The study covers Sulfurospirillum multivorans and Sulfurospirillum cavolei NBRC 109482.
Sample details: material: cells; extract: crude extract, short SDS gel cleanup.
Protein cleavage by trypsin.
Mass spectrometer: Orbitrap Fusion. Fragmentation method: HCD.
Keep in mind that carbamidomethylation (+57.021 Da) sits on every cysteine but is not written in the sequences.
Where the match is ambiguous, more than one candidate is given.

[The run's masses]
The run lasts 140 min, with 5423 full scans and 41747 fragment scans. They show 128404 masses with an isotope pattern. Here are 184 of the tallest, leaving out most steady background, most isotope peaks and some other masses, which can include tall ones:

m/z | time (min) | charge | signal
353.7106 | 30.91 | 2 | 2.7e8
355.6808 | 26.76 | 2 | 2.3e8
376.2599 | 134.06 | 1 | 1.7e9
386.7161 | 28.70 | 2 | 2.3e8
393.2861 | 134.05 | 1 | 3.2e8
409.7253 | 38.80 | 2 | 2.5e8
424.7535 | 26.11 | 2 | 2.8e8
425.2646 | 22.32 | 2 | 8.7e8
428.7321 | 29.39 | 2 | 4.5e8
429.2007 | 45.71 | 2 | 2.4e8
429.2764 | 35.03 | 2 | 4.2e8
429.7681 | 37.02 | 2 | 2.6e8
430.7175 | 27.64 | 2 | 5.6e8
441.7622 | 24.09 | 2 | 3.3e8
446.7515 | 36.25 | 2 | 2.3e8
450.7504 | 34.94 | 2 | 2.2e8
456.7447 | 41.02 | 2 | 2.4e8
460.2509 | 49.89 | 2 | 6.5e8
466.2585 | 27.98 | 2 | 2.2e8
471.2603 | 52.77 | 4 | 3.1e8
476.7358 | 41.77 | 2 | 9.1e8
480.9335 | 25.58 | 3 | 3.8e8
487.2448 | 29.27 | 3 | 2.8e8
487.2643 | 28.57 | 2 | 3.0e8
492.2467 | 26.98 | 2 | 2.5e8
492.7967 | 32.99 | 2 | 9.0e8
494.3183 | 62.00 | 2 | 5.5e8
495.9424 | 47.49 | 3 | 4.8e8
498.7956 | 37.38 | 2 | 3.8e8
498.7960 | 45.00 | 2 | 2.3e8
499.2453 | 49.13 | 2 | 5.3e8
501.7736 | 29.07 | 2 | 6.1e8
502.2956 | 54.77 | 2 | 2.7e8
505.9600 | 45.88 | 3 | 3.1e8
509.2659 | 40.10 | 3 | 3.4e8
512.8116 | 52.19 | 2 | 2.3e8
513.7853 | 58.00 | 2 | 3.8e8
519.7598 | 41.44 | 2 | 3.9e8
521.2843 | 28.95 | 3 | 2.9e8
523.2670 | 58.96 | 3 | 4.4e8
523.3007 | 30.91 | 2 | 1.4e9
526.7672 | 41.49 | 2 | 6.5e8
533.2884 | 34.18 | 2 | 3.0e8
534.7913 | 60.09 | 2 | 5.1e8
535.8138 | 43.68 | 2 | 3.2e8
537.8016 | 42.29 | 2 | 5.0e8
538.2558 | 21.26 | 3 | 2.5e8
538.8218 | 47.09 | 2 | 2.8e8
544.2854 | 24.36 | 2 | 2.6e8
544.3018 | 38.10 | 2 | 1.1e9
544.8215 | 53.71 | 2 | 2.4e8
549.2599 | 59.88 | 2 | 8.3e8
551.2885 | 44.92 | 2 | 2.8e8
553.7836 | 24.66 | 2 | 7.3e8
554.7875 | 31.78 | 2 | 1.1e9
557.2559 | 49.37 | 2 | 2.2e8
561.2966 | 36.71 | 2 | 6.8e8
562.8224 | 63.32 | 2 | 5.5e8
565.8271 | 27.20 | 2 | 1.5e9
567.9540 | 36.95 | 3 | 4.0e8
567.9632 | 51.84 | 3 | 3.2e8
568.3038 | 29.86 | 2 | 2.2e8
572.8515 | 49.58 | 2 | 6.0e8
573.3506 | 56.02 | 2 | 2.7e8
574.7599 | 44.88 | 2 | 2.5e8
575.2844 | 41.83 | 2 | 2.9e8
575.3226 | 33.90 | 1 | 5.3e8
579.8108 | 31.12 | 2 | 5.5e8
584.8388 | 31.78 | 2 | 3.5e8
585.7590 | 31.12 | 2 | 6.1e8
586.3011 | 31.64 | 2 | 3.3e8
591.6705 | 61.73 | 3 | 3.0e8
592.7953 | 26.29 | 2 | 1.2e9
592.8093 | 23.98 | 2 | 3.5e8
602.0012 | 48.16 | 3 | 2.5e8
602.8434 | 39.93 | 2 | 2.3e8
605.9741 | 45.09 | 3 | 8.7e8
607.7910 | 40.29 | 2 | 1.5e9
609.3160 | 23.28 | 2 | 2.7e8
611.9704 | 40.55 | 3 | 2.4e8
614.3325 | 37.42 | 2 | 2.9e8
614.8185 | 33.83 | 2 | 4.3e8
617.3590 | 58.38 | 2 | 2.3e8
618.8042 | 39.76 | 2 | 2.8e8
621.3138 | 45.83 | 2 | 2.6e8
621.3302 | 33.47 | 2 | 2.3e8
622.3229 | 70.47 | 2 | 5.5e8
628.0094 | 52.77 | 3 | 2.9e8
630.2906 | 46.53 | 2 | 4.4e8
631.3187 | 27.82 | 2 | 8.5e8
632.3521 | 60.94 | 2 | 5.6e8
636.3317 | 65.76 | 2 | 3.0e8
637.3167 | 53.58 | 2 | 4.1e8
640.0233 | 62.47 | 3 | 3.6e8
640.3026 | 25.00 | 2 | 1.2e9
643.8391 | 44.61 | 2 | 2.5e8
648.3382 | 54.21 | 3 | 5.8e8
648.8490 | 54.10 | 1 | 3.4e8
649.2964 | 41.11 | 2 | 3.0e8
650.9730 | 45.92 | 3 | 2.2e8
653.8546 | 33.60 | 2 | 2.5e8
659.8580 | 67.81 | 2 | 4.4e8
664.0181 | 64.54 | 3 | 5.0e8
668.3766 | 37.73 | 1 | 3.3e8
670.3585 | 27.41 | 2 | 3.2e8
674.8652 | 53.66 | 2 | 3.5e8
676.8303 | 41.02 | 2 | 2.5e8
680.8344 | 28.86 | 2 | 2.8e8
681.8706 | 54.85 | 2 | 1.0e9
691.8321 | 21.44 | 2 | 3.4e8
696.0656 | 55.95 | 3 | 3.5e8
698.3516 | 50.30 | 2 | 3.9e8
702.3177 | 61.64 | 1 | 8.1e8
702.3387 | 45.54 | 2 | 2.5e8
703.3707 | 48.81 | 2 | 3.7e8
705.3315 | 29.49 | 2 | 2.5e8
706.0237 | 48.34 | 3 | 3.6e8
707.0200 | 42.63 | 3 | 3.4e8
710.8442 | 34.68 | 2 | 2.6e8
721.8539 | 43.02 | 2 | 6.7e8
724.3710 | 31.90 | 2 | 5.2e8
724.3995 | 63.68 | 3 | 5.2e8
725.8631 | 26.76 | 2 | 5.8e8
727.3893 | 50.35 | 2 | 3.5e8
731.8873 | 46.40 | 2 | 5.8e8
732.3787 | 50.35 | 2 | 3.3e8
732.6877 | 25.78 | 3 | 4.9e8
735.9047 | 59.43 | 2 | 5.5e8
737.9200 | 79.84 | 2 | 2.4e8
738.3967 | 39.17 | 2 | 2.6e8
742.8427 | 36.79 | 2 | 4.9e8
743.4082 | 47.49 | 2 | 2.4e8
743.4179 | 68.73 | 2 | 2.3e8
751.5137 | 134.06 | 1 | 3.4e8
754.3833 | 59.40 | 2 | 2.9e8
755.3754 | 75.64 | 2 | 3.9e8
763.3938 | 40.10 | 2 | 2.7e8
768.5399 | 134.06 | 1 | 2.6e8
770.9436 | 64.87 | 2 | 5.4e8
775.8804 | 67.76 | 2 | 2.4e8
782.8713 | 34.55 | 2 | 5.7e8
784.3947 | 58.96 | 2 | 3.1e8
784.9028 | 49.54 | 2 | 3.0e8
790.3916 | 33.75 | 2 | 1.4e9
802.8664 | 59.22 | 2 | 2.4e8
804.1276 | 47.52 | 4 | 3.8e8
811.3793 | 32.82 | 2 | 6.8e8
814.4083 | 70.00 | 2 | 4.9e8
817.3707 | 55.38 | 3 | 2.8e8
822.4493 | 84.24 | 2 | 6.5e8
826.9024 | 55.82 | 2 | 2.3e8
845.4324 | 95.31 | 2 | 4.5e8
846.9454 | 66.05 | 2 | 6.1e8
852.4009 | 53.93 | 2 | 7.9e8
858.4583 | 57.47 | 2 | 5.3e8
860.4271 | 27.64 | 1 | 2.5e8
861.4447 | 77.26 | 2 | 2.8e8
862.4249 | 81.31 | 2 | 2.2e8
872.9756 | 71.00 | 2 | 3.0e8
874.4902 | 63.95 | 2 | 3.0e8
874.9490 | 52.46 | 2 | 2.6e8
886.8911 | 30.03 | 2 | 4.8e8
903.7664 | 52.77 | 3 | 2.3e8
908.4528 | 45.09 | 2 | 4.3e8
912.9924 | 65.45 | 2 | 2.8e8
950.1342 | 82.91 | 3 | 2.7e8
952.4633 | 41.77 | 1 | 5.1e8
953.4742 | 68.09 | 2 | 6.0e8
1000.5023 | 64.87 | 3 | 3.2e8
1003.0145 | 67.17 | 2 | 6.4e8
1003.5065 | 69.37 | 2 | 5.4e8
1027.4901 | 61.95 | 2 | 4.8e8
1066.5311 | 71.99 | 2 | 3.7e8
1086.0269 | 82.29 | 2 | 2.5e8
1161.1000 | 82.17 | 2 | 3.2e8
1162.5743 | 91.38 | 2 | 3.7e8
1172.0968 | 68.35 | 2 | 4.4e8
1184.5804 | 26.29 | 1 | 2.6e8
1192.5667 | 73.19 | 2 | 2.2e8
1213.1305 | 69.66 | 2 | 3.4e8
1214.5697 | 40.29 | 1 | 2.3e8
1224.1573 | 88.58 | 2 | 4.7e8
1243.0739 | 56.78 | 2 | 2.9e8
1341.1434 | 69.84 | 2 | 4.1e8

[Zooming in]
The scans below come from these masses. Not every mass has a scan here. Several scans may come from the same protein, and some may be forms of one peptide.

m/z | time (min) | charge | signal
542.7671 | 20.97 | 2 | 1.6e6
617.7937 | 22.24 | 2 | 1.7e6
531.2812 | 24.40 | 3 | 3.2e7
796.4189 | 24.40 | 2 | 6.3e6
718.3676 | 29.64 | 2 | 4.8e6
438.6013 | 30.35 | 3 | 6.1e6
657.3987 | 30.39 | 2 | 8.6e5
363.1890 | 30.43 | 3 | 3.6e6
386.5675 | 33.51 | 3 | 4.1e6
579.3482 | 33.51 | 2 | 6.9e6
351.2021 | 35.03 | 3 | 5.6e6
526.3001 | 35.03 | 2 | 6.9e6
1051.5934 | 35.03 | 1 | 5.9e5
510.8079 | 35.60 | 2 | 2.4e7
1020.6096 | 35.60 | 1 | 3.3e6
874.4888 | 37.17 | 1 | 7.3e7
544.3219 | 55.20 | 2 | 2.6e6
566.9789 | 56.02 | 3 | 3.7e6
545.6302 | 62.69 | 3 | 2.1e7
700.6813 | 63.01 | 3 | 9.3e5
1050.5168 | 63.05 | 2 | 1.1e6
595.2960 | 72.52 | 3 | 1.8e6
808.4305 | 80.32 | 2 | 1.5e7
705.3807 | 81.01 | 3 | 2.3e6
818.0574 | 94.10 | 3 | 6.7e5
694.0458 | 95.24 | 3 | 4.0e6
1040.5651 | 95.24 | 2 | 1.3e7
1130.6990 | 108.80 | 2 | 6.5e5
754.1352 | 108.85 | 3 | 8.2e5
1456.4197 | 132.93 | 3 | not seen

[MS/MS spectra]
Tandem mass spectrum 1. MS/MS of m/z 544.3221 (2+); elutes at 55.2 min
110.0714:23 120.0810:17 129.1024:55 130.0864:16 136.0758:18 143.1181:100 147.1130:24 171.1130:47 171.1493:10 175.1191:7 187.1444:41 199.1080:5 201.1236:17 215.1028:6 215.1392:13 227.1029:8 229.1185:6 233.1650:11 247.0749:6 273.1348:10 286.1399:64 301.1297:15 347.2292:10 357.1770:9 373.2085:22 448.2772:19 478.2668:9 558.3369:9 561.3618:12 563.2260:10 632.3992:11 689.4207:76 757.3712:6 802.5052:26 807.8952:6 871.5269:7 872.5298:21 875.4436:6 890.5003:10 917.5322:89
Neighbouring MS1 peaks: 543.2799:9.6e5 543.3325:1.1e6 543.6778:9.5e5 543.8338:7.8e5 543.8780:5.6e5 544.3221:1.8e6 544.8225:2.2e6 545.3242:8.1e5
Best hit: AVDLGAITSLK (prob. 99%)
Fragment ions: {"y1-H2O": 129.1024, "y1-NH3": 130.0864, "a2": 143.1181, "y1": 147.1130, "b2": 171.1130, "int. IT-CO": 187.1444, "int. SL": 201.1236, "int. VD": 215.1028, "int. IT": 215.1392, "int. DL": 229.1185, "b3": 286.1399, "y3": 347.2292, "int. DLGA": 357.1770, "int. AITS": 373.2085, "y4": 448.2772, "y5": 561.3618, "y6": 632.3992, "y7": 689.4207, "y8": 802.5052, "y9": 917.5322}

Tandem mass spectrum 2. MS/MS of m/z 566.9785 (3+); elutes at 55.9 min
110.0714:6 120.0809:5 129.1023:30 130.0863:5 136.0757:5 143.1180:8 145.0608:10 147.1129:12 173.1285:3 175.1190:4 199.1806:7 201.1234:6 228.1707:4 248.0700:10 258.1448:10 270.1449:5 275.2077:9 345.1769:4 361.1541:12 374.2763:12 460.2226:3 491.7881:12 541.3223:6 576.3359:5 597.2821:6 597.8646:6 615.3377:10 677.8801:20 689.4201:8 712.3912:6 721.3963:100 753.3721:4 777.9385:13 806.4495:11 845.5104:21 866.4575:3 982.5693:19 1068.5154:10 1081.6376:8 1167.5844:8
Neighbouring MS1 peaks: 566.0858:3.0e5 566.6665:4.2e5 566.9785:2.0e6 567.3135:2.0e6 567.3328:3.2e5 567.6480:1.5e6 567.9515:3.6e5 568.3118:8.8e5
Best hit: SGISCIVHGVLSDVKK (prob. 99%)
Fragment ions: {"immonium H": 110.0714, "y1-H2O": 129.1023, "y1-NH3": 130.0863, "b2": 145.0608, "y1": 147.1129, "int. IS-CO": 173.1285, "int. IS": 201.1234, "int. VK": 228.1707, "int. SC": 248.0700, "b3": 258.1448, "y2": 275.2077, "b4": 345.1769, "int. ISC": 361.1541, "y3": 374.2763, "int. SCIV": 460.2226, "y9++": 491.7881, "y10++": 541.3223, "y5": 576.3359, "y11++": 597.8646, "y12++": 677.8801, "y6": 689.4201, "y13-H2O++": 712.3912, "y13++": 721.3963, "y14++": 777.9385, "y15++": 806.4495, "y8": 845.5104, "y9": 982.5693, "y10": 1081.6376}

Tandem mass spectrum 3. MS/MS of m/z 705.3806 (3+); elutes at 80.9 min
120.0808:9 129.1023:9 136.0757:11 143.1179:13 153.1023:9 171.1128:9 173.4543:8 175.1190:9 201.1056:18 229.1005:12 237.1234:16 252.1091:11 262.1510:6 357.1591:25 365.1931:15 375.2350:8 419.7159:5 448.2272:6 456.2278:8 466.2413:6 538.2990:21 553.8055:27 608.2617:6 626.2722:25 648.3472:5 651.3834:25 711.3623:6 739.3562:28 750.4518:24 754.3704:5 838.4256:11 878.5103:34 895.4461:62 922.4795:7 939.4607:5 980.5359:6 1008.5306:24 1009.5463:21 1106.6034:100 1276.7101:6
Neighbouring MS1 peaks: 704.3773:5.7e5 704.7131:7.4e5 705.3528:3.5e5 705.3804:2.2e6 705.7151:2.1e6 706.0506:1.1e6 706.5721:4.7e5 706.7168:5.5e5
Best hit: NHITCIVGIPMQVLYLSR (prob. 99%)
Fragment ions: {"immonium Y": 136.0757, "int. GI-CO": 143.1179, "int. GI": 171.1128, "y1": 175.1190, "int. PM-CO": 201.1056, "int. PM": 229.1005, "b2": 252.1091, "y2": 262.1510, "int. PMQ": 357.1591, "b3": 365.1931, "y3": 375.2350, "b7++": 419.7159, "b8++": 448.2272, "int. PMQV": 456.2278, "b4": 466.2413, "y4": 538.2990, "y9++": 553.8055, "b5-H2O": 608.2617, "b5": 626.2722, "y5": 651.3834, "a6": 711.3623, "b6": 739.3562, "y6": 750.4518, "b7": 838.4256, "y7": 878.5103, "b8": 895.4461, "a9": 980.5359, "b9": 1008.5306, "y8": 1009.5463, "y9": 1106.6034, "y11": 1276.7101}

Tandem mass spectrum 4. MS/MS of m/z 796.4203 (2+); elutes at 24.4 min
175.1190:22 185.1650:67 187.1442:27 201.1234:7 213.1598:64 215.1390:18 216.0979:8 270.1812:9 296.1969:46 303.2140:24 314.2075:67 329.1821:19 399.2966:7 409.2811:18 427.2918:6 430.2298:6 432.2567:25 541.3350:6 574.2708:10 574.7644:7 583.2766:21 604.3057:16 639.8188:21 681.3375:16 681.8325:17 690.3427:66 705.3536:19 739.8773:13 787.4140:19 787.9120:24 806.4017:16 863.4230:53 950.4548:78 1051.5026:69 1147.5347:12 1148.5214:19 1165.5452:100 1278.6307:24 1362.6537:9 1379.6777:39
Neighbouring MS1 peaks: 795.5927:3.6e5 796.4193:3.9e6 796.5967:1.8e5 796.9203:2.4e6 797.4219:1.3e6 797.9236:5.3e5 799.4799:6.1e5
Best hit: IVTLNTSGTTGDEKR (prob. 99%)
Fragment ions: {"y1": 175.1190, "a2": 185.1650, "int. TL-CO": 187.1442, "int. VT": 201.1234, "b2": 213.1598, "int. TL": 215.1390, "int. NT": 216.0979, "b3-H2O": 296.1969, "y2": 303.2140, "b3": 314.2075, "int. TLN": 329.1821, "a4": 399.2966, "b4-H2O": 409.2811, "b4": 427.2918, "int. TLNT": 430.2298, "y3": 432.2567, "b5": 541.3350, "y11-H2O++": 574.2708, "y11-NH3++": 574.7644, "y11++": 583.2766, "y5": 604.3057, "y12++": 639.8188, "y13-H2O++": 681.3375, "y13-NH3++": 681.8325, "y13++": 690.3427, "y6": 705.3536, "y14++": 739.8773, "precursor-H2O++": 787.4140, "precursor-NH3++": 787.9120, "y7": 806.4017, "y8": 863.4230, "y9": 950.4548, "y10": 1051.5026, "y11-H2O": 1147.5347, "y11-NH3": 1148.5214, "y11": 1165.5452, "y12": 1278.6307, "y13-NH3": 1362.6537, "y13": 1379.6777}

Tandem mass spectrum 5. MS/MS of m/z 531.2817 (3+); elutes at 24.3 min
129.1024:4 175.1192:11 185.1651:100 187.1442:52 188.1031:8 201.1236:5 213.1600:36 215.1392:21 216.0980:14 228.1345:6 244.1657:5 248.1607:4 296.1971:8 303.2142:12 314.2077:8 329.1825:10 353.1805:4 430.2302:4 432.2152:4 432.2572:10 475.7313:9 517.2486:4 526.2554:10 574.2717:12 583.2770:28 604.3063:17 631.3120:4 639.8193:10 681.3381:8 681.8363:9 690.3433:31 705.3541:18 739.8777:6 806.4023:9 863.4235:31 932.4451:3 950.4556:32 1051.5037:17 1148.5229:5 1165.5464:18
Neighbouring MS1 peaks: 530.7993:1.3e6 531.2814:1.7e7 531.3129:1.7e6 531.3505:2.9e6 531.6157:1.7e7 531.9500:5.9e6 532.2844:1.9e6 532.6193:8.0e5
The same neutral mass as scan 4, in a different charge state and at about the same time. Shared peaks include that scan's y8, y9, y10, y11, y11++, y12++, y13++ and y14++.
Best hit: IVTLNTSGTTGDEKR (prob. 99%)
Fragment ions: {"y1": 175.1192, "a2": 185.1651, "int. TL-CO": 187.1442, "int. NT-CO": 188.1031, "int. VT": 201.1236, "b2": 213.1600, "int. TL": 215.1392, "int. NT": 216.0980, "int. LN": 228.1345, "b3-H2O": 296.1971, "y2": 303.2142, "b3": 314.2077, "int. TLN": 329.1825, "y6++": 353.1805, "int. TLNT": 430.2302, "y8++": 432.2152, "y3": 432.2572, "y9++": 475.7313, "y10-H2O++": 517.2486, "y10++": 526.2554, "y11-H2O++": 574.2717, "y11++": 583.2770, "y5": 604.3063, "y12-NH3++": 631.3120, "y12++": 639.8193, "y13-H2O++": 681.3381, "y13-NH3++": 681.8363, "y13++": 690.3433, "y6": 705.3541, "y14++": 739.8777, "y7": 806.4023, "y8": 863.4235, "y9-H2O": 932.4451, "y9": 950.4556, "y10": 1051.5037, "y11-NH3": 1148.5229, "y11": 1165.5464}

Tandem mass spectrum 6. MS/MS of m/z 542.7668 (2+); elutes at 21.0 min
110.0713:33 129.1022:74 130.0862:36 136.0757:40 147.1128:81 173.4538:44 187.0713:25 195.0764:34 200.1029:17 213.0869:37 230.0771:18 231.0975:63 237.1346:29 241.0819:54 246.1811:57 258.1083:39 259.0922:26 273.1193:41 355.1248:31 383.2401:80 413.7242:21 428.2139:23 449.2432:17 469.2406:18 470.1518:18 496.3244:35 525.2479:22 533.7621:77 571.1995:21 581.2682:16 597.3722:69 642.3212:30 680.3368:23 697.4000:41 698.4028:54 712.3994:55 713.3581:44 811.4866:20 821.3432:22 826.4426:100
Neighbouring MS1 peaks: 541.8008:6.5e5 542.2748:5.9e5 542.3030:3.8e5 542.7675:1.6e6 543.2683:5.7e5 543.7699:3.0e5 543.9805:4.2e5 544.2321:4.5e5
Best hit: EENDTLHVK (prob. 99%)
Fragment ions: {"immonium H": 110.0713, "y1-H2O": 129.1022, "y1-NH3": 130.0862, "y1": 147.1128, "int. ND": 230.0771, "a2": 231.0975, "int. HV": 237.1346, "b2-H2O": 241.0819, "y2": 246.1811, "b2": 259.0922, "b3-H2O": 355.1248, "y3": 383.2401, "y7++": 413.7242, "y8-H2O++": 469.2406, "b4-H2O": 470.1518, "y4": 496.3244, "precursor-H2O++": 533.7621, "b5-H2O": 571.1995, "y5": 597.3722, "y6": 712.3994, "b7-H2O": 821.3432, "y7": 826.4426}

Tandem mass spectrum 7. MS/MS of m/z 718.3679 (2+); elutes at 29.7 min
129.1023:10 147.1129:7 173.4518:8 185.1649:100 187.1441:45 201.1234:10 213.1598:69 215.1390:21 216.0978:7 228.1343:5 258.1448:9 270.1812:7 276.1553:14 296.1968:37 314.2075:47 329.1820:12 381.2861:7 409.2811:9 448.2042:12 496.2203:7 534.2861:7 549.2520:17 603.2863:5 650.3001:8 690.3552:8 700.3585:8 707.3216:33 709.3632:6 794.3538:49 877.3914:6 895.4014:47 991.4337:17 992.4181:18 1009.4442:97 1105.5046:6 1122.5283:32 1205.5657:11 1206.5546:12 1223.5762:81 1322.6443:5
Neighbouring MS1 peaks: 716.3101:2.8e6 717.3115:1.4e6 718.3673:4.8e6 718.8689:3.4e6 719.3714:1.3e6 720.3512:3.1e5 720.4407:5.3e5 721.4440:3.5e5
Compared with scan 5, the neutral mass is about 156.10 Da lighter. Recurring here: that scan's b2 and b3. Moved by the same mass: that scan's y2 to 147.1129 (y1 here), y3 to 276.1553 (y2 here), y5 to 448.2042 (y4 here), y6 to 549.2520 (y5 here), y7 to 650.3001 (y6 here).
Best hit: IVTLNTSGTTGDEK (prob. 99%)
Fragment ions: {"y1-H2O": 129.1023, "y1": 147.1129, "a2": 185.1649, "int. TL-CO": 187.1441, "int. VT": 201.1234, "b2": 213.1598, "int. TL": 215.1390, "int. NT": 216.0978, "int. LN": 228.1343, "y2-H2O": 258.1448, "y2": 276.1553, "b3-H2O": 296.1968, "b3": 314.2075, "int. TLN": 329.1820, "b4-H2O": 409.2811, "y4": 448.2042, "y10-H2O++": 496.2203, "y5": 549.2520, "y12-H2O++": 603.2863, "y6": 650.3001, "y7": 707.3216, "precursor-H2O++": 709.3632, "y8": 794.3538, "y9-H2O": 877.3914, "y9": 895.4014, "y10-H2O": 991.4337, "y10-NH3": 992.4181, "y10": 1009.4442, "y11-NH3": 1105.5046, "y11": 1122.5283, "y12-H2O": 1205.5657, "y12-NH3": 1206.5546, "y12": 1223.5762, "y13": 1322.6443}

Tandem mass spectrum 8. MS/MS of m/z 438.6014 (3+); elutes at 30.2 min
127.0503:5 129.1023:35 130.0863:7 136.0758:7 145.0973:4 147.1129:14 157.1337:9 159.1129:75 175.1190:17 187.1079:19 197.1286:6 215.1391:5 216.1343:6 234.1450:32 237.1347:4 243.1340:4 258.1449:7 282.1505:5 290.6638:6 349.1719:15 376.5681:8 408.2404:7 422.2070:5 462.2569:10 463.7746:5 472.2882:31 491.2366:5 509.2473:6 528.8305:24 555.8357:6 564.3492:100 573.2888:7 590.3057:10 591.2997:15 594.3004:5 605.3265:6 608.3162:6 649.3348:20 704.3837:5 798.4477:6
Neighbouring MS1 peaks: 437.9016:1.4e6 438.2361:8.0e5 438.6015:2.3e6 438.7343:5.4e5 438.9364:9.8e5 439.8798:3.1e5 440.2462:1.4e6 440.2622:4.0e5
Best hit: SVALKEEIIRR (prob. 99%)
Fragment ions: {"a2": 159.1129, "y1": 175.1190, "b2": 187.1079, "int. EI-CO": 215.1391, "int. EI": 243.1340, "b3": 258.1449, "y9+++": 376.5681, "y6++": 408.2404, "y7-NH3++": 463.7746, "y7++": 472.2882, "y8++": 528.8305, "y9-NH3++": 555.8357, "y9++": 564.3492, "y6-NH3": 798.4477}

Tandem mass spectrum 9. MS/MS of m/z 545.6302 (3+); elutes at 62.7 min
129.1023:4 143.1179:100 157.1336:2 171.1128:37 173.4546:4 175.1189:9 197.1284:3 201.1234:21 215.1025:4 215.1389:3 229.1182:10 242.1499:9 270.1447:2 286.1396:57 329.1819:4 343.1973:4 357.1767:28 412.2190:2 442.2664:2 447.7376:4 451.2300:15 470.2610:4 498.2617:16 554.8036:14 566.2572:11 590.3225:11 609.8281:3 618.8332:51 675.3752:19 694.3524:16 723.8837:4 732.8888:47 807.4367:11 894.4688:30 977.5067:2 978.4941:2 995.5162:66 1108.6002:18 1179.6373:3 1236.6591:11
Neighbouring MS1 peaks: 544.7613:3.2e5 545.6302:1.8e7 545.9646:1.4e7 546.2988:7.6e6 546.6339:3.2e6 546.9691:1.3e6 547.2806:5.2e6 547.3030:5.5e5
Relative to scan 1, the neutral mass is about 547.24 Da heavier. Recurring here: scan 1's b2 and b3. Moved by the same mass: that scan's y1 to 694.3524 (y5 here), y3 to 894.4688 (y7 here), y4 to 995.5162 (y8 here), y5 to 1108.6002 (y9 here), y6 to 1179.6373 (y10 here).
Best hit: AVDLGAITSLKDFER (prob. 99%)
Fragment ions: {"a2": 143.1179, "b2": 171.1128, "y1": 175.1189, "int. IT-H2O": 197.1284, "int. SL": 201.1234, "int. VD": 215.1025, "int. IT": 215.1389, "int. DL": 229.1182, "int. LGA": 242.1499, "b3": 286.1396, "int. GAIT": 343.1973, "int. DLGA": 357.1767, "y7++": 447.7376, "y3": 451.2300, "y8++": 498.2617, "y9++": 554.8036, "y4": 566.2572, "y10++": 590.3225, "y11-H2O++": 609.8281, "y11++": 618.8332, "y12++": 675.3752, "y5": 694.3524, "y13-H2O++": 723.8837, "y13++": 732.8888, "y6": 807.4367, "y7": 894.4688, "y8-H2O": 977.5067, "y8-NH3": 978.4941, "y8": 995.5162, "y9": 1108.6002, "y10": 1179.6373, "y11": 1236.6591}

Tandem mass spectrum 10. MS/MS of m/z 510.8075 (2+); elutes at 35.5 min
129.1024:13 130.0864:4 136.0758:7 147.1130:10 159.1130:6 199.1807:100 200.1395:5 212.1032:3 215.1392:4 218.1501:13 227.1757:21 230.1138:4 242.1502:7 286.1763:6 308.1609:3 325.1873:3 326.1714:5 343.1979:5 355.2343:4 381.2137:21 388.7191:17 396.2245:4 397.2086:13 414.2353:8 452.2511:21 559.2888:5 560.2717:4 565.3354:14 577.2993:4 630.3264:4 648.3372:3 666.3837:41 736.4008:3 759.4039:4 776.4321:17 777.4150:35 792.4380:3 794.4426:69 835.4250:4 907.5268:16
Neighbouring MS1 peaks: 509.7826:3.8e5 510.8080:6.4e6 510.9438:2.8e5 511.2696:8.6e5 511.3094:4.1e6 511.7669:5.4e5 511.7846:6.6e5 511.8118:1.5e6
Best hit: IIQTLAYAK (prob. 99%)
Fragment ions: {"y1-H2O": 129.1024, "y1-NH3": 130.0864, "immonium Y": 136.0758, "y1": 147.1130, "a2": 199.1807, "y2-H2O": 200.1395, "int. QT-H2O": 212.1032, "int. TL": 215.1392, "y2": 218.1501, "b2": 227.1757, "int. QT": 230.1138, "int. IQ": 242.1502, "int. TLA": 286.1763, "int. IQT-H2O": 325.1873, "int. IQT": 343.1979, "b3": 355.2343, "y3": 381.2137, "y7-H2O++": 388.7191, "int. QTLA": 414.2353, "y4": 452.2511, "y5": 565.3354, "y6": 666.3837, "y7-H2O": 776.4321, "y7-NH3": 777.4150, "y7": 794.4426, "y8": 907.5268}

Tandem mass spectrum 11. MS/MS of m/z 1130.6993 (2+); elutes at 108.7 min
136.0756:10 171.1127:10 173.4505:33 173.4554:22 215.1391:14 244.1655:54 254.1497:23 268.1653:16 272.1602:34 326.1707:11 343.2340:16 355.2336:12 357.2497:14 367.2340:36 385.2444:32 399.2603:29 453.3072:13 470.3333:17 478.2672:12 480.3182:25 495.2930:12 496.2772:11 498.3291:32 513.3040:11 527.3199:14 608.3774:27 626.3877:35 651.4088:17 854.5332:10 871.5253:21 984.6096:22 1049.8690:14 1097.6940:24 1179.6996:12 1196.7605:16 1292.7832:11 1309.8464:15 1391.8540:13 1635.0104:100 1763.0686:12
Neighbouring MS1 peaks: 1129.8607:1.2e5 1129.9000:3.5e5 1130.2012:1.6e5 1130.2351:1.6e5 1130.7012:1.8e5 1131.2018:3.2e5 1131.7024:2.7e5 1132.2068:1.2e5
Best hit: VATLLQPEVLVLLSSAGILVPK (prob. 99%)
Fragment ions: {"b2": 171.1127, "int. TL": 215.1391, "y2": 244.1655, "b3-H2O": 254.1497, "b3": 272.1602, "int. PEV": 326.1707, "y3": 343.2340, "int. LLQ": 355.2336, "a4": 357.2497, "b4-H2O": 367.2340, "b4": 385.2444, "int. ATLL": 399.2603, "a5": 470.3333, "b5-H2O": 480.3182, "b5": 498.3291, "b6-H2O": 608.3774, "b6": 626.3877, "int. PEVLVL": 651.4088, "y9": 871.5253, "y10": 984.6096, "y11": 1097.6940, "y12": 1196.7605, "y13": 1309.8464, "y16": 1635.0104, "y17": 1763.0686}

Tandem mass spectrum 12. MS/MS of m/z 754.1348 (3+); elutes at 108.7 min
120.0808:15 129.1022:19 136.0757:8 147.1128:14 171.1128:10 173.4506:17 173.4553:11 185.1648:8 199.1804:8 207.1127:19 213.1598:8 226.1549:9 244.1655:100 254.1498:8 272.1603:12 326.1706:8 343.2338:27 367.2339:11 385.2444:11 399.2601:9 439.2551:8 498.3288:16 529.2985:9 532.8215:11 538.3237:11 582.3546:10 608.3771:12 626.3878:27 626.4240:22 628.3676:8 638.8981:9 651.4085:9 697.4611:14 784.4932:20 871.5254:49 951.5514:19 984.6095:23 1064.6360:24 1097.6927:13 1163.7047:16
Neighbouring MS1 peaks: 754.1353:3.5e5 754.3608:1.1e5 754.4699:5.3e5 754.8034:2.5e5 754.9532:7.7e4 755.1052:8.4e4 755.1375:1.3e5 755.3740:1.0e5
Same neutral mass as scan 11, at another charge and at about the same time. Shared peaks include scan 11's b4, b5, b6, y2, y3, y9, y10 and y11.
Best hit: VATLLQPEVLVLLSSAGILVPK (prob. 99%)
Fragment ions: {"y1-H2O": 129.1022, "y1": 147.1128, "b2": 171.1128, "int. VL-CO": 185.1648, "int. VL": 213.1598, "y2-H2O": 226.1549, "y2": 244.1655, "b3-H2O": 254.1498, "b3": 272.1603, "int. PEV": 326.1706, "y3": 343.2338, "b4-H2O": 367.2339, "b4": 385.2444, "int. ATLL": 399.2601, "int. PEVL": 439.2551, "b5": 498.3288, "int. PEVLV": 538.3237, "b6-H2O": 608.3771, "b6": 626.3878, "y6": 626.4240, "int. PEVLVL": 651.4085, "y7": 697.4611, "y8": 784.4932, "y9": 871.5254, "b9": 951.5514, "y10": 984.6095, "b10": 1064.6360, "y11": 1097.6927, "b11": 1163.7047}

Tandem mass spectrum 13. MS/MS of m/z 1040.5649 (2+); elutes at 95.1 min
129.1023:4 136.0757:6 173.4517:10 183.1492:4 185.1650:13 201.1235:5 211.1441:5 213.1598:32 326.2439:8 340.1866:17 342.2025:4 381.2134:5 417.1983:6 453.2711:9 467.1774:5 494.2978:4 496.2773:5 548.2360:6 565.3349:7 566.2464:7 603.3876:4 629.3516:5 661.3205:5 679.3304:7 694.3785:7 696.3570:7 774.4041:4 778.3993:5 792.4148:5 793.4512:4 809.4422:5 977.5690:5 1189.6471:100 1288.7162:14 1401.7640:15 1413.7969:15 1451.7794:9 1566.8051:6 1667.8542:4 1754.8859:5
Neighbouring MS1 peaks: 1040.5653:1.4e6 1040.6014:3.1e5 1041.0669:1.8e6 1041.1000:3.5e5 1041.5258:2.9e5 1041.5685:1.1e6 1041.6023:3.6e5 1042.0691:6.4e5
Best hit: VLLSTDYVPDALVEALSFK (prob. 99%)
Fragment ions: {"y1-H2O": 129.1023, "immonium Y": 136.0757, "a2": 185.1650, "int. LS": 201.1235, "b2": 213.1598, "b3": 326.2439, "int. LVE": 342.2025, "y3": 381.2134, "int. LSTD": 417.1983, "int. STDY": 467.1774, "y4": 494.2978, "int. PDALV": 496.2773, "y5": 565.3349, "b6": 629.3516, "y6": 694.3785, "b7-H2O": 774.4041, "b7": 792.4148, "y7": 793.4512, "y9": 977.5690, "y11": 1189.6471, "y12": 1288.7162, "y13": 1451.7794, "y14": 1566.8051, "y15": 1667.8542, "y16": 1754.8859}

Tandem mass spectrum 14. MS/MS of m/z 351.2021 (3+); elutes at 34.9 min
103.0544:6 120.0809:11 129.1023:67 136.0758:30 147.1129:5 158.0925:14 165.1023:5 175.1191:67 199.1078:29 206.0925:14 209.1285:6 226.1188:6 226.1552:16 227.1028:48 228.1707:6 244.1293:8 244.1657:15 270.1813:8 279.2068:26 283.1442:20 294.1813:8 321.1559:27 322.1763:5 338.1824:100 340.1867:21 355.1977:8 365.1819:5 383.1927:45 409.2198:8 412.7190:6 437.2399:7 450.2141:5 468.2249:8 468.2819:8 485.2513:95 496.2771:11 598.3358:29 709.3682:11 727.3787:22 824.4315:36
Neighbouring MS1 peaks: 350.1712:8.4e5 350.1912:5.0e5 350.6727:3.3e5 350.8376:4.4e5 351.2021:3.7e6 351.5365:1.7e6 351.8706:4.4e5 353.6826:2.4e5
Best hit: VKPELFYR (prob. 98%)
Fragment ions: {"immonium F": 120.0809, "immonium Y": 136.0758, "y1-NH3": 158.0925, "y1": 175.1191, "int. PE-CO": 199.1078, "int. KP": 226.1552, "int. PE": 227.1028, "b2": 228.1707, "y2-NH3": 321.1559, "int. PEL-H2O": 322.1763, "y2": 338.1824, "int. PEL": 340.1867, "int. KPE": 355.1977, "y6++": 412.7190, "b4-NH3": 437.2399, "y3-NH3": 468.2249, "int. KPEL": 468.2819, "y3": 485.2513, "y4": 598.3358, "y5-H2O": 709.3682, "y5": 727.3787, "y6": 824.4315}

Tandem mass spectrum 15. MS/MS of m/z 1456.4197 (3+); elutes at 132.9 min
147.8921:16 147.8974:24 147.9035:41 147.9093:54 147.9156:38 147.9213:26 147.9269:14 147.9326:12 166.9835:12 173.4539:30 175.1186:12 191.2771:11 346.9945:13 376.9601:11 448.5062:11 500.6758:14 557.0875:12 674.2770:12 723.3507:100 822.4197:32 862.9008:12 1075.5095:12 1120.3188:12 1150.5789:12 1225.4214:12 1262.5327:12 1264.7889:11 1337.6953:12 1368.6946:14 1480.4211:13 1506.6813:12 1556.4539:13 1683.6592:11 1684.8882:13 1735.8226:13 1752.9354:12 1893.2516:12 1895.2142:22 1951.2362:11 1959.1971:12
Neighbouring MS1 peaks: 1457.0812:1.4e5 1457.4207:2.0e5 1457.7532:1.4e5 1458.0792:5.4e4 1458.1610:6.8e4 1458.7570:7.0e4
Best hit: no confident match

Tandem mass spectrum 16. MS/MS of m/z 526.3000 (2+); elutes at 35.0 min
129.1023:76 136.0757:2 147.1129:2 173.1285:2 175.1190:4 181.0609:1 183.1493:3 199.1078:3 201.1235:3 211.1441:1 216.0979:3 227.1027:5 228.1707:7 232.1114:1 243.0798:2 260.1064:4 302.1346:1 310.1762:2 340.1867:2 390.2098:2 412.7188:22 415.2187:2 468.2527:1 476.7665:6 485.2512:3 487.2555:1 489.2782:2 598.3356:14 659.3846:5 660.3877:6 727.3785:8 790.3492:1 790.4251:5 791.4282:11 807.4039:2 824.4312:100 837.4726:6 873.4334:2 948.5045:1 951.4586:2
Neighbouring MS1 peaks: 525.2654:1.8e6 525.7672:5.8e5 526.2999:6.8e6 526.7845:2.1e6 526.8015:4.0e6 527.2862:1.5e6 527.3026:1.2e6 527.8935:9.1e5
Same neutral mass as scan 14, at another charge and at about the same time. Shared peaks include scan 14's b2, y1, y3, y4, y5, y6 and y6++.
Best hit: VKPELFYR (prob. 99%)
Fragment ions: {"immonium Y": 136.0757, "y1": 175.1190, "int. PE-CO": 199.1078, "b2-NH3": 211.1441, "int. PE": 227.1027, "b2": 228.1707, "int. PEL": 340.1867, "y6++": 412.7188, "y7-NH3++": 468.2527, "y7++": 476.7665, "y3": 485.2512, "int. PELF": 487.2555, "y4": 598.3356, "y5": 727.3785, "y6-NH3": 807.4039, "y6": 824.4312}

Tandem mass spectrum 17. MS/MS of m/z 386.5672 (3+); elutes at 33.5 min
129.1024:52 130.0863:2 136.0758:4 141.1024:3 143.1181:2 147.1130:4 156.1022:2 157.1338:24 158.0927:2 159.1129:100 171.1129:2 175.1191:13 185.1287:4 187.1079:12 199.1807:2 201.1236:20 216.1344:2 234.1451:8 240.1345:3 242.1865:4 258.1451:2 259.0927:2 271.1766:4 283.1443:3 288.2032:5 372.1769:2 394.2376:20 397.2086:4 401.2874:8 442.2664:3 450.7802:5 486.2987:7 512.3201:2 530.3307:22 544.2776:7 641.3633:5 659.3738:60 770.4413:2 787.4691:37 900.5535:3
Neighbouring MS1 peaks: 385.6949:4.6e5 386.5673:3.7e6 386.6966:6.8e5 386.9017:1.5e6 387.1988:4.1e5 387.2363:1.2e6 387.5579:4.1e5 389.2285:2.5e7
Against scan 8, this peptide measures about 156.10 Da lighter. The peaks in common include scan 8's b2, b3 and y1. Moved by the same mass, divided by the ion's charge: scan 8's y7++ to 394.2376 (y6++ here), y8++ to 450.7802 (y7++ here), y9++ to 486.2987 (y8++ here).
Best hit: SVALKEEIIR (prob. 99%)
Fragment ions: {"int. VA-CO": 143.1181, "int. AL-CO": 157.1338, "y1-NH3": 158.0927, "a2": 159.1129, "int. VA": 171.1129, "y1": 175.1191, "int. AL": 185.1287, "b2": 187.1079, "b3-H2O": 240.1345, "int. LK": 242.1865, "b3": 258.1451, "int. EE": 259.0927, "y2-NH3": 271.1766, "y2": 288.2032, "int. EEI": 372.1769, "y6++": 394.2376, "y3": 401.2874, "y7-NH3++": 442.2664, "y7++": 450.7802, "y8++": 486.2987, "y4-H2O": 512.3201, "y4": 530.3307, "y5-H2O": 641.3633, "y5": 659.3738, "y6-NH3": 770.4413, "y6": 787.4691, "y7": 900.5535}

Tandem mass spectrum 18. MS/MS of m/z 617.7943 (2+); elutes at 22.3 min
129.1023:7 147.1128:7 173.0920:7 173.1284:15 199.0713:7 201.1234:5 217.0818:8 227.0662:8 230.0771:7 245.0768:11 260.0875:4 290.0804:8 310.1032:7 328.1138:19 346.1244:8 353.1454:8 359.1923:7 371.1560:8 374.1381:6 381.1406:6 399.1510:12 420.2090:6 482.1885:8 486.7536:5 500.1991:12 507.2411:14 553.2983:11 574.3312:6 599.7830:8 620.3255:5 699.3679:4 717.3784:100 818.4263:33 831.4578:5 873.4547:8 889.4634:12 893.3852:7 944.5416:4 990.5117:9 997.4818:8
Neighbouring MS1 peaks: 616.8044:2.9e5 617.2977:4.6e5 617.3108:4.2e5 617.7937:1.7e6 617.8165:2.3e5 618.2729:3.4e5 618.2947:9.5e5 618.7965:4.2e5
Best hit: EDTATPLSSGEK (prob. 99%)
Fragment ions: {"y1-H2O": 129.1023, "y1": 147.1128, "int. TA": 173.0920, "int. LS-CO": 173.1284, "int. LS": 201.1234, "a2": 217.0818, "b2-H2O": 227.0662, "b2": 245.0768, "b3-H2O": 328.1138, "b3": 346.1244, "y7++": 359.1923, "b4-H2O": 399.1510, "y4": 420.2090, "y10-H2O++": 486.7536, "b5-H2O": 500.1991, "y5": 507.2411, "y6": 620.3255, "y7-H2O": 699.3679, "y7": 717.3784, "y8": 818.4263, "y9": 889.4634, "y10": 990.5117}

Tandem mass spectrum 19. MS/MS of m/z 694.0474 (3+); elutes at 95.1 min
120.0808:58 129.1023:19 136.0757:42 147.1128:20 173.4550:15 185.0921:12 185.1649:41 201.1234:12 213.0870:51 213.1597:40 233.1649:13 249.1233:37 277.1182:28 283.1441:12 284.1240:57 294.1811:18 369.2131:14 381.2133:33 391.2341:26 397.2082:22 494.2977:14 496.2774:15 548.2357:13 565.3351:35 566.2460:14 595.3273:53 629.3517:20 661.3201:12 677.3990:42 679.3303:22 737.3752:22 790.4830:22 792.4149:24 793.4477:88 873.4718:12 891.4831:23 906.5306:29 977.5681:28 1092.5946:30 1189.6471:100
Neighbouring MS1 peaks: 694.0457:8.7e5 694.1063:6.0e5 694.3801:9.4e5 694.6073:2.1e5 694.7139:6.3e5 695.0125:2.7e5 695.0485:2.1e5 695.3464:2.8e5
Same neutral mass as scan 13, in a different charge state and at about the same time. Recurring here: that scan's b6, b7, y3, y4, y5, y7, y9 and y11.
Best hit: VLLSTDYVPDALVEALSFK (prob. 99%)
Fragment ions: {"immonium F": 120.0808, "y1-H2O": 129.1023, "immonium Y": 136.0757, "y1": 147.1128, "int. PD-CO": 185.0921, "a2": 185.1649, "int. LS": 201.1234, "int. PD": 213.0870, "b2": 213.1597, "int. PDA": 284.1240, "y2": 294.1811, "y3": 381.2133, "int. PDAL": 397.2082, "y4": 494.2977, "int. PDALV": 496.2774, "y5": 565.3351, "y11++": 595.3273, "b6": 629.3517, "b7": 792.4149, "y7": 793.4477, "b8-H2O": 873.4718, "b8": 891.4831, "y8": 906.5306, "y9": 977.5681, "y10": 1092.5946, "y11": 1189.6471}

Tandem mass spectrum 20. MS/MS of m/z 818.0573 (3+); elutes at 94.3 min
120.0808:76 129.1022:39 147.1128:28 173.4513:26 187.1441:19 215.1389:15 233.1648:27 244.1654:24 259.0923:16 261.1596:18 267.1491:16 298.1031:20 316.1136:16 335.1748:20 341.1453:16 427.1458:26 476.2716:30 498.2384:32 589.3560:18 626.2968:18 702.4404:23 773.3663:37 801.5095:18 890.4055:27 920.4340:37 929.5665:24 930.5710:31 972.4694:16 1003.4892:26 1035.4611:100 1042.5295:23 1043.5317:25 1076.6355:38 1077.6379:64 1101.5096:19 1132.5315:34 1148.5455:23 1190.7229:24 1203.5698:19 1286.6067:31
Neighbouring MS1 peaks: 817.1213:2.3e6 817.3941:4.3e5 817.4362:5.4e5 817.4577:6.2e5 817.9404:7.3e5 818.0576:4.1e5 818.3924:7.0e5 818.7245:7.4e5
Best hit: IFFTHEDLEATIDFFQYGMK (prob. 99%)
Fragment ions: {"immonium F": 120.0808, "y1-H2O": 129.1022, "y1": 147.1128, "int. TI-CO": 187.1441, "int. TI": 215.1389, "a2": 233.1648, "b2": 261.1596, "y3": 335.1748, "y4": 498.2384, "y5": 626.2968, "y6": 773.3663, "b7": 890.4055, "y7": 920.4340, "b8": 1003.4892, "y8": 1035.4611, "b9": 1132.5315, "y9": 1148.5455, "b10": 1203.5698, "b11-H2O": 1286.6067}

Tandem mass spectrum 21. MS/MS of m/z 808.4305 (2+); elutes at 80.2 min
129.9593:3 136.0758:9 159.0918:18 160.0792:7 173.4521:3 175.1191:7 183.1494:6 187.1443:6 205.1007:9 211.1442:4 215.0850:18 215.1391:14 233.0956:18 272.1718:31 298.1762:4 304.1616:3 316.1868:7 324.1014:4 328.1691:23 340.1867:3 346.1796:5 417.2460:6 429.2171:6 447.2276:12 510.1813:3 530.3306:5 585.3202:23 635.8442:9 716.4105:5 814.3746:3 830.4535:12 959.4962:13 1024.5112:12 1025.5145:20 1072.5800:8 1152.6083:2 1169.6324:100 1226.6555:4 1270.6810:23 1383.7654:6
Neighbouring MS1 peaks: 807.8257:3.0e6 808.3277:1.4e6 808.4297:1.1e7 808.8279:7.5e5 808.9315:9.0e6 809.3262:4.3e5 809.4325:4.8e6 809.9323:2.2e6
Best hit: MTITPLENWILER (prob. 99%)
Fragment ions: {"immonium W": 159.0918, "y1": 175.1191, "int. PL-CO": 183.1494, "int. TI-CO": 187.1443, "a2": 205.1007, "int. PL": 211.1442, "b2-H2O": 215.0850, "int. TI": 215.1391, "b2": 233.0956, "int. TIT-H2O": 298.1762, "y2": 304.1616, "int. TIT": 316.1868, "b3-H2O": 328.1691, "int. PLE": 340.1867, "b3": 346.1796, "y3": 417.2460, "b4-H2O": 429.2171, "b4": 447.2276, "y4": 530.3306, "y9++": 585.3202, "y10++": 635.8442, "y5": 716.4105, "y6": 830.4535, "y7": 959.4962, "y8": 1072.5800, "y9-NH3": 1152.6083, "y9": 1169.6324, "y10": 1270.6810, "y11": 1383.7654}

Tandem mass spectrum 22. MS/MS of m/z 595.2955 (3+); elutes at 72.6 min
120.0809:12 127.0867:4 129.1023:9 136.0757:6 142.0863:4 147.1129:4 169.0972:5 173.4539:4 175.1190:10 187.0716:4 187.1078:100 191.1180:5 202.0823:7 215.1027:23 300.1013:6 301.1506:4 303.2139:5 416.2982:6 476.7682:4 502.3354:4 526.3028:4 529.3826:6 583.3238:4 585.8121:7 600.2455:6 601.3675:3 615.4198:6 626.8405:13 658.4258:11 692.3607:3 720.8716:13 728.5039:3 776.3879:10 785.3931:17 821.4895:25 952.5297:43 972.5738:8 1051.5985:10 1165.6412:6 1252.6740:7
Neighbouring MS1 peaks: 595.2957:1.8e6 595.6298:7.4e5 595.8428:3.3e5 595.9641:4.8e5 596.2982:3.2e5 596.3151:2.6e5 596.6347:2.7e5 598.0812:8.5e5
Best hit: DVEGMSNVMYEILKR (prob. 99%)
Fragment ions: {"immonium Y": 136.0757, "y1": 175.1190, "int. EG": 187.0716, "a2": 187.1078, "int. SN": 202.0823, "b2": 215.1027, "int. SNV": 301.1506, "y2": 303.2139, "y3": 416.2982, "y7++": 476.7682, "y8++": 526.3028, "y4": 529.3826, "y9++": 583.3238, "y10++": 626.8405, "y5": 658.4258, "y11++": 692.3607, "y12++": 720.8716, "y13-H2O++": 776.3879, "y13++": 785.3931, "y6": 821.4895, "y7": 952.5297, "y8": 1051.5985, "y9": 1165.6412, "y10": 1252.6740}
Likely co-fragmented peptide: AFDELILTLR (2+, m/z 595.84): y4 502.3354, y5 615.4198, y6 728.5039, y8 972.5738

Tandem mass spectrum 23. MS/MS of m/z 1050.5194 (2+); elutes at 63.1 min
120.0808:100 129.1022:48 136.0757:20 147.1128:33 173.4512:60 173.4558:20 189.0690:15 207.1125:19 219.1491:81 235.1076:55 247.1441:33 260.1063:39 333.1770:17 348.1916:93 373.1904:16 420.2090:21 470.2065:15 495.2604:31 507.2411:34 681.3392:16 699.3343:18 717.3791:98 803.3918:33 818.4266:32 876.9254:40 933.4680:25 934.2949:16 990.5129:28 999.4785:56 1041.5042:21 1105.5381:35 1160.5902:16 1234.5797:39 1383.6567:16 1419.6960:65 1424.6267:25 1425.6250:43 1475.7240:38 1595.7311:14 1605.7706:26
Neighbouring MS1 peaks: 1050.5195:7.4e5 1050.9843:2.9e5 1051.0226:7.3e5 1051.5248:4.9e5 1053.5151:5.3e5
Relative to scan 18, this peptide measures about 865.45 Da heavier. The peaks in common include scan 18's y1, y4, y5, y7, y8 and y10.
Best hit: SFLFWGKEDTATPLSSGEK (prob. 99%)
Fragment ions: {"immonium F": 120.0808, "y1-H2O": 129.1022, "y1": 147.1128, "a2": 207.1125, "b2": 235.1076, "y3": 333.1770, "b3": 348.1916, "y4": 420.2090, "b4": 495.2604, "y5": 507.2411, "b5": 681.3392, "y7": 717.3791, "y15++": 803.3918, "y8": 818.4266, "y16++": 876.9254, "y17++": 933.4680, "y10": 990.5129, "precursor-H2O++": 1041.5042, "y11": 1105.5381, "y12": 1234.5797, "b12": 1383.6567, "y14": 1419.6960, "y15": 1605.7706}

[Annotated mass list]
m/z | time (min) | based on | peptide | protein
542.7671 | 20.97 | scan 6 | EENDTLHVK | paaK
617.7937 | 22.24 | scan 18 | EDTATPLSSGEK | Hydrolase (A0AA86AL05)
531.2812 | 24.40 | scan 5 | IVTLNTSGTTGDEKR | paaK
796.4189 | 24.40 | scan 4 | IVTLNTSGTTGDEKR | paaK
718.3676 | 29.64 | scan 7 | IVTLNTSGTTGDEK | paaK
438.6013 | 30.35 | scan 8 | SVALKEEIIRR | paaK
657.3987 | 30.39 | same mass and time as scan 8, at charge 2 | SVALKEEIIRR | paaK
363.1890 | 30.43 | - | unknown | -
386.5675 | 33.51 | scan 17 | SVALKEEIIR | paaK
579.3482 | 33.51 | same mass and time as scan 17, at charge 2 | SVALKEEIIR | paaK
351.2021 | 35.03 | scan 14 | VKPELFYR | paaK
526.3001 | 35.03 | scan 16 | VKPELFYR | paaK
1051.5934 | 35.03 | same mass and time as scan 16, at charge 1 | VKPELFYR | paaK
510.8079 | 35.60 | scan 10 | IIQTLAYAK | paaK
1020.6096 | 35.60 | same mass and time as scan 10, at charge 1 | IIQTLAYAK | paaK
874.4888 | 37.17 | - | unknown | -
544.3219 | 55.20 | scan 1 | AVDLGAITSLK | paaK
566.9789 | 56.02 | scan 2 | SGISCIVHGVLSDVKK | paaK
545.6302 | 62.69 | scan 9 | AVDLGAITSLKDFER | paaK
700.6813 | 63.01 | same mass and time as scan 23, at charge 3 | SFLFWGKEDTATPLSSGEK | Hydrolase (A0AA86AL05)
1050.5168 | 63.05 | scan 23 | SFLFWGKEDTATPLSSGEK | Hydrolase (A0AA86AL05)
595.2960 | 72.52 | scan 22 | DVEGMSNVMYEILKR | Hydrolase (A0AA86AL05)
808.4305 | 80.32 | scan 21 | MTITPLENWILER | paaK
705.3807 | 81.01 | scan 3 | NHITCIVGIPMQVLYLSR | paaK
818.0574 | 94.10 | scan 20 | IFFTHEDLEATIDFFQYGMK | paaK
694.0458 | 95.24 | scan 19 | VLLSTDYVPDALVEALSFK | paaK
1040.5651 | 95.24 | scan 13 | VLLSTDYVPDALVEALSFK | paaK
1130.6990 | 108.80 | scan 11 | VATLLQPEVLVLLSSAGILVPK | Hydrolase (A0AA86AL05)
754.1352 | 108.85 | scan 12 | VATLLQPEVLVLLSSAGILVPK | Hydrolase (A0AA86AL05)
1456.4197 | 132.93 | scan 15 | unknown | -

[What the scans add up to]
- Scans 1, 2, 3, 4, 5, 6, 7, 8, 9, 10, 13, 14, 16, 17, 19, 20 and 21: 14 peptides of Phenylacetate-coenzyme A ligase (paaK, A0AA86E063). These scans cover residues 1-13, 32-40, 52-66, 93-127, 159-174, 182-207, 212-230, 364-372 and 381-391 of its 433 residues.
- Scans 11, 12, 18, 22 and 23: 4 peptides of Hydrolase (SMUL_1480, A0AA86AL05). These scans cover residues 103-124, 154-168 and 185-203 of its 239 residues.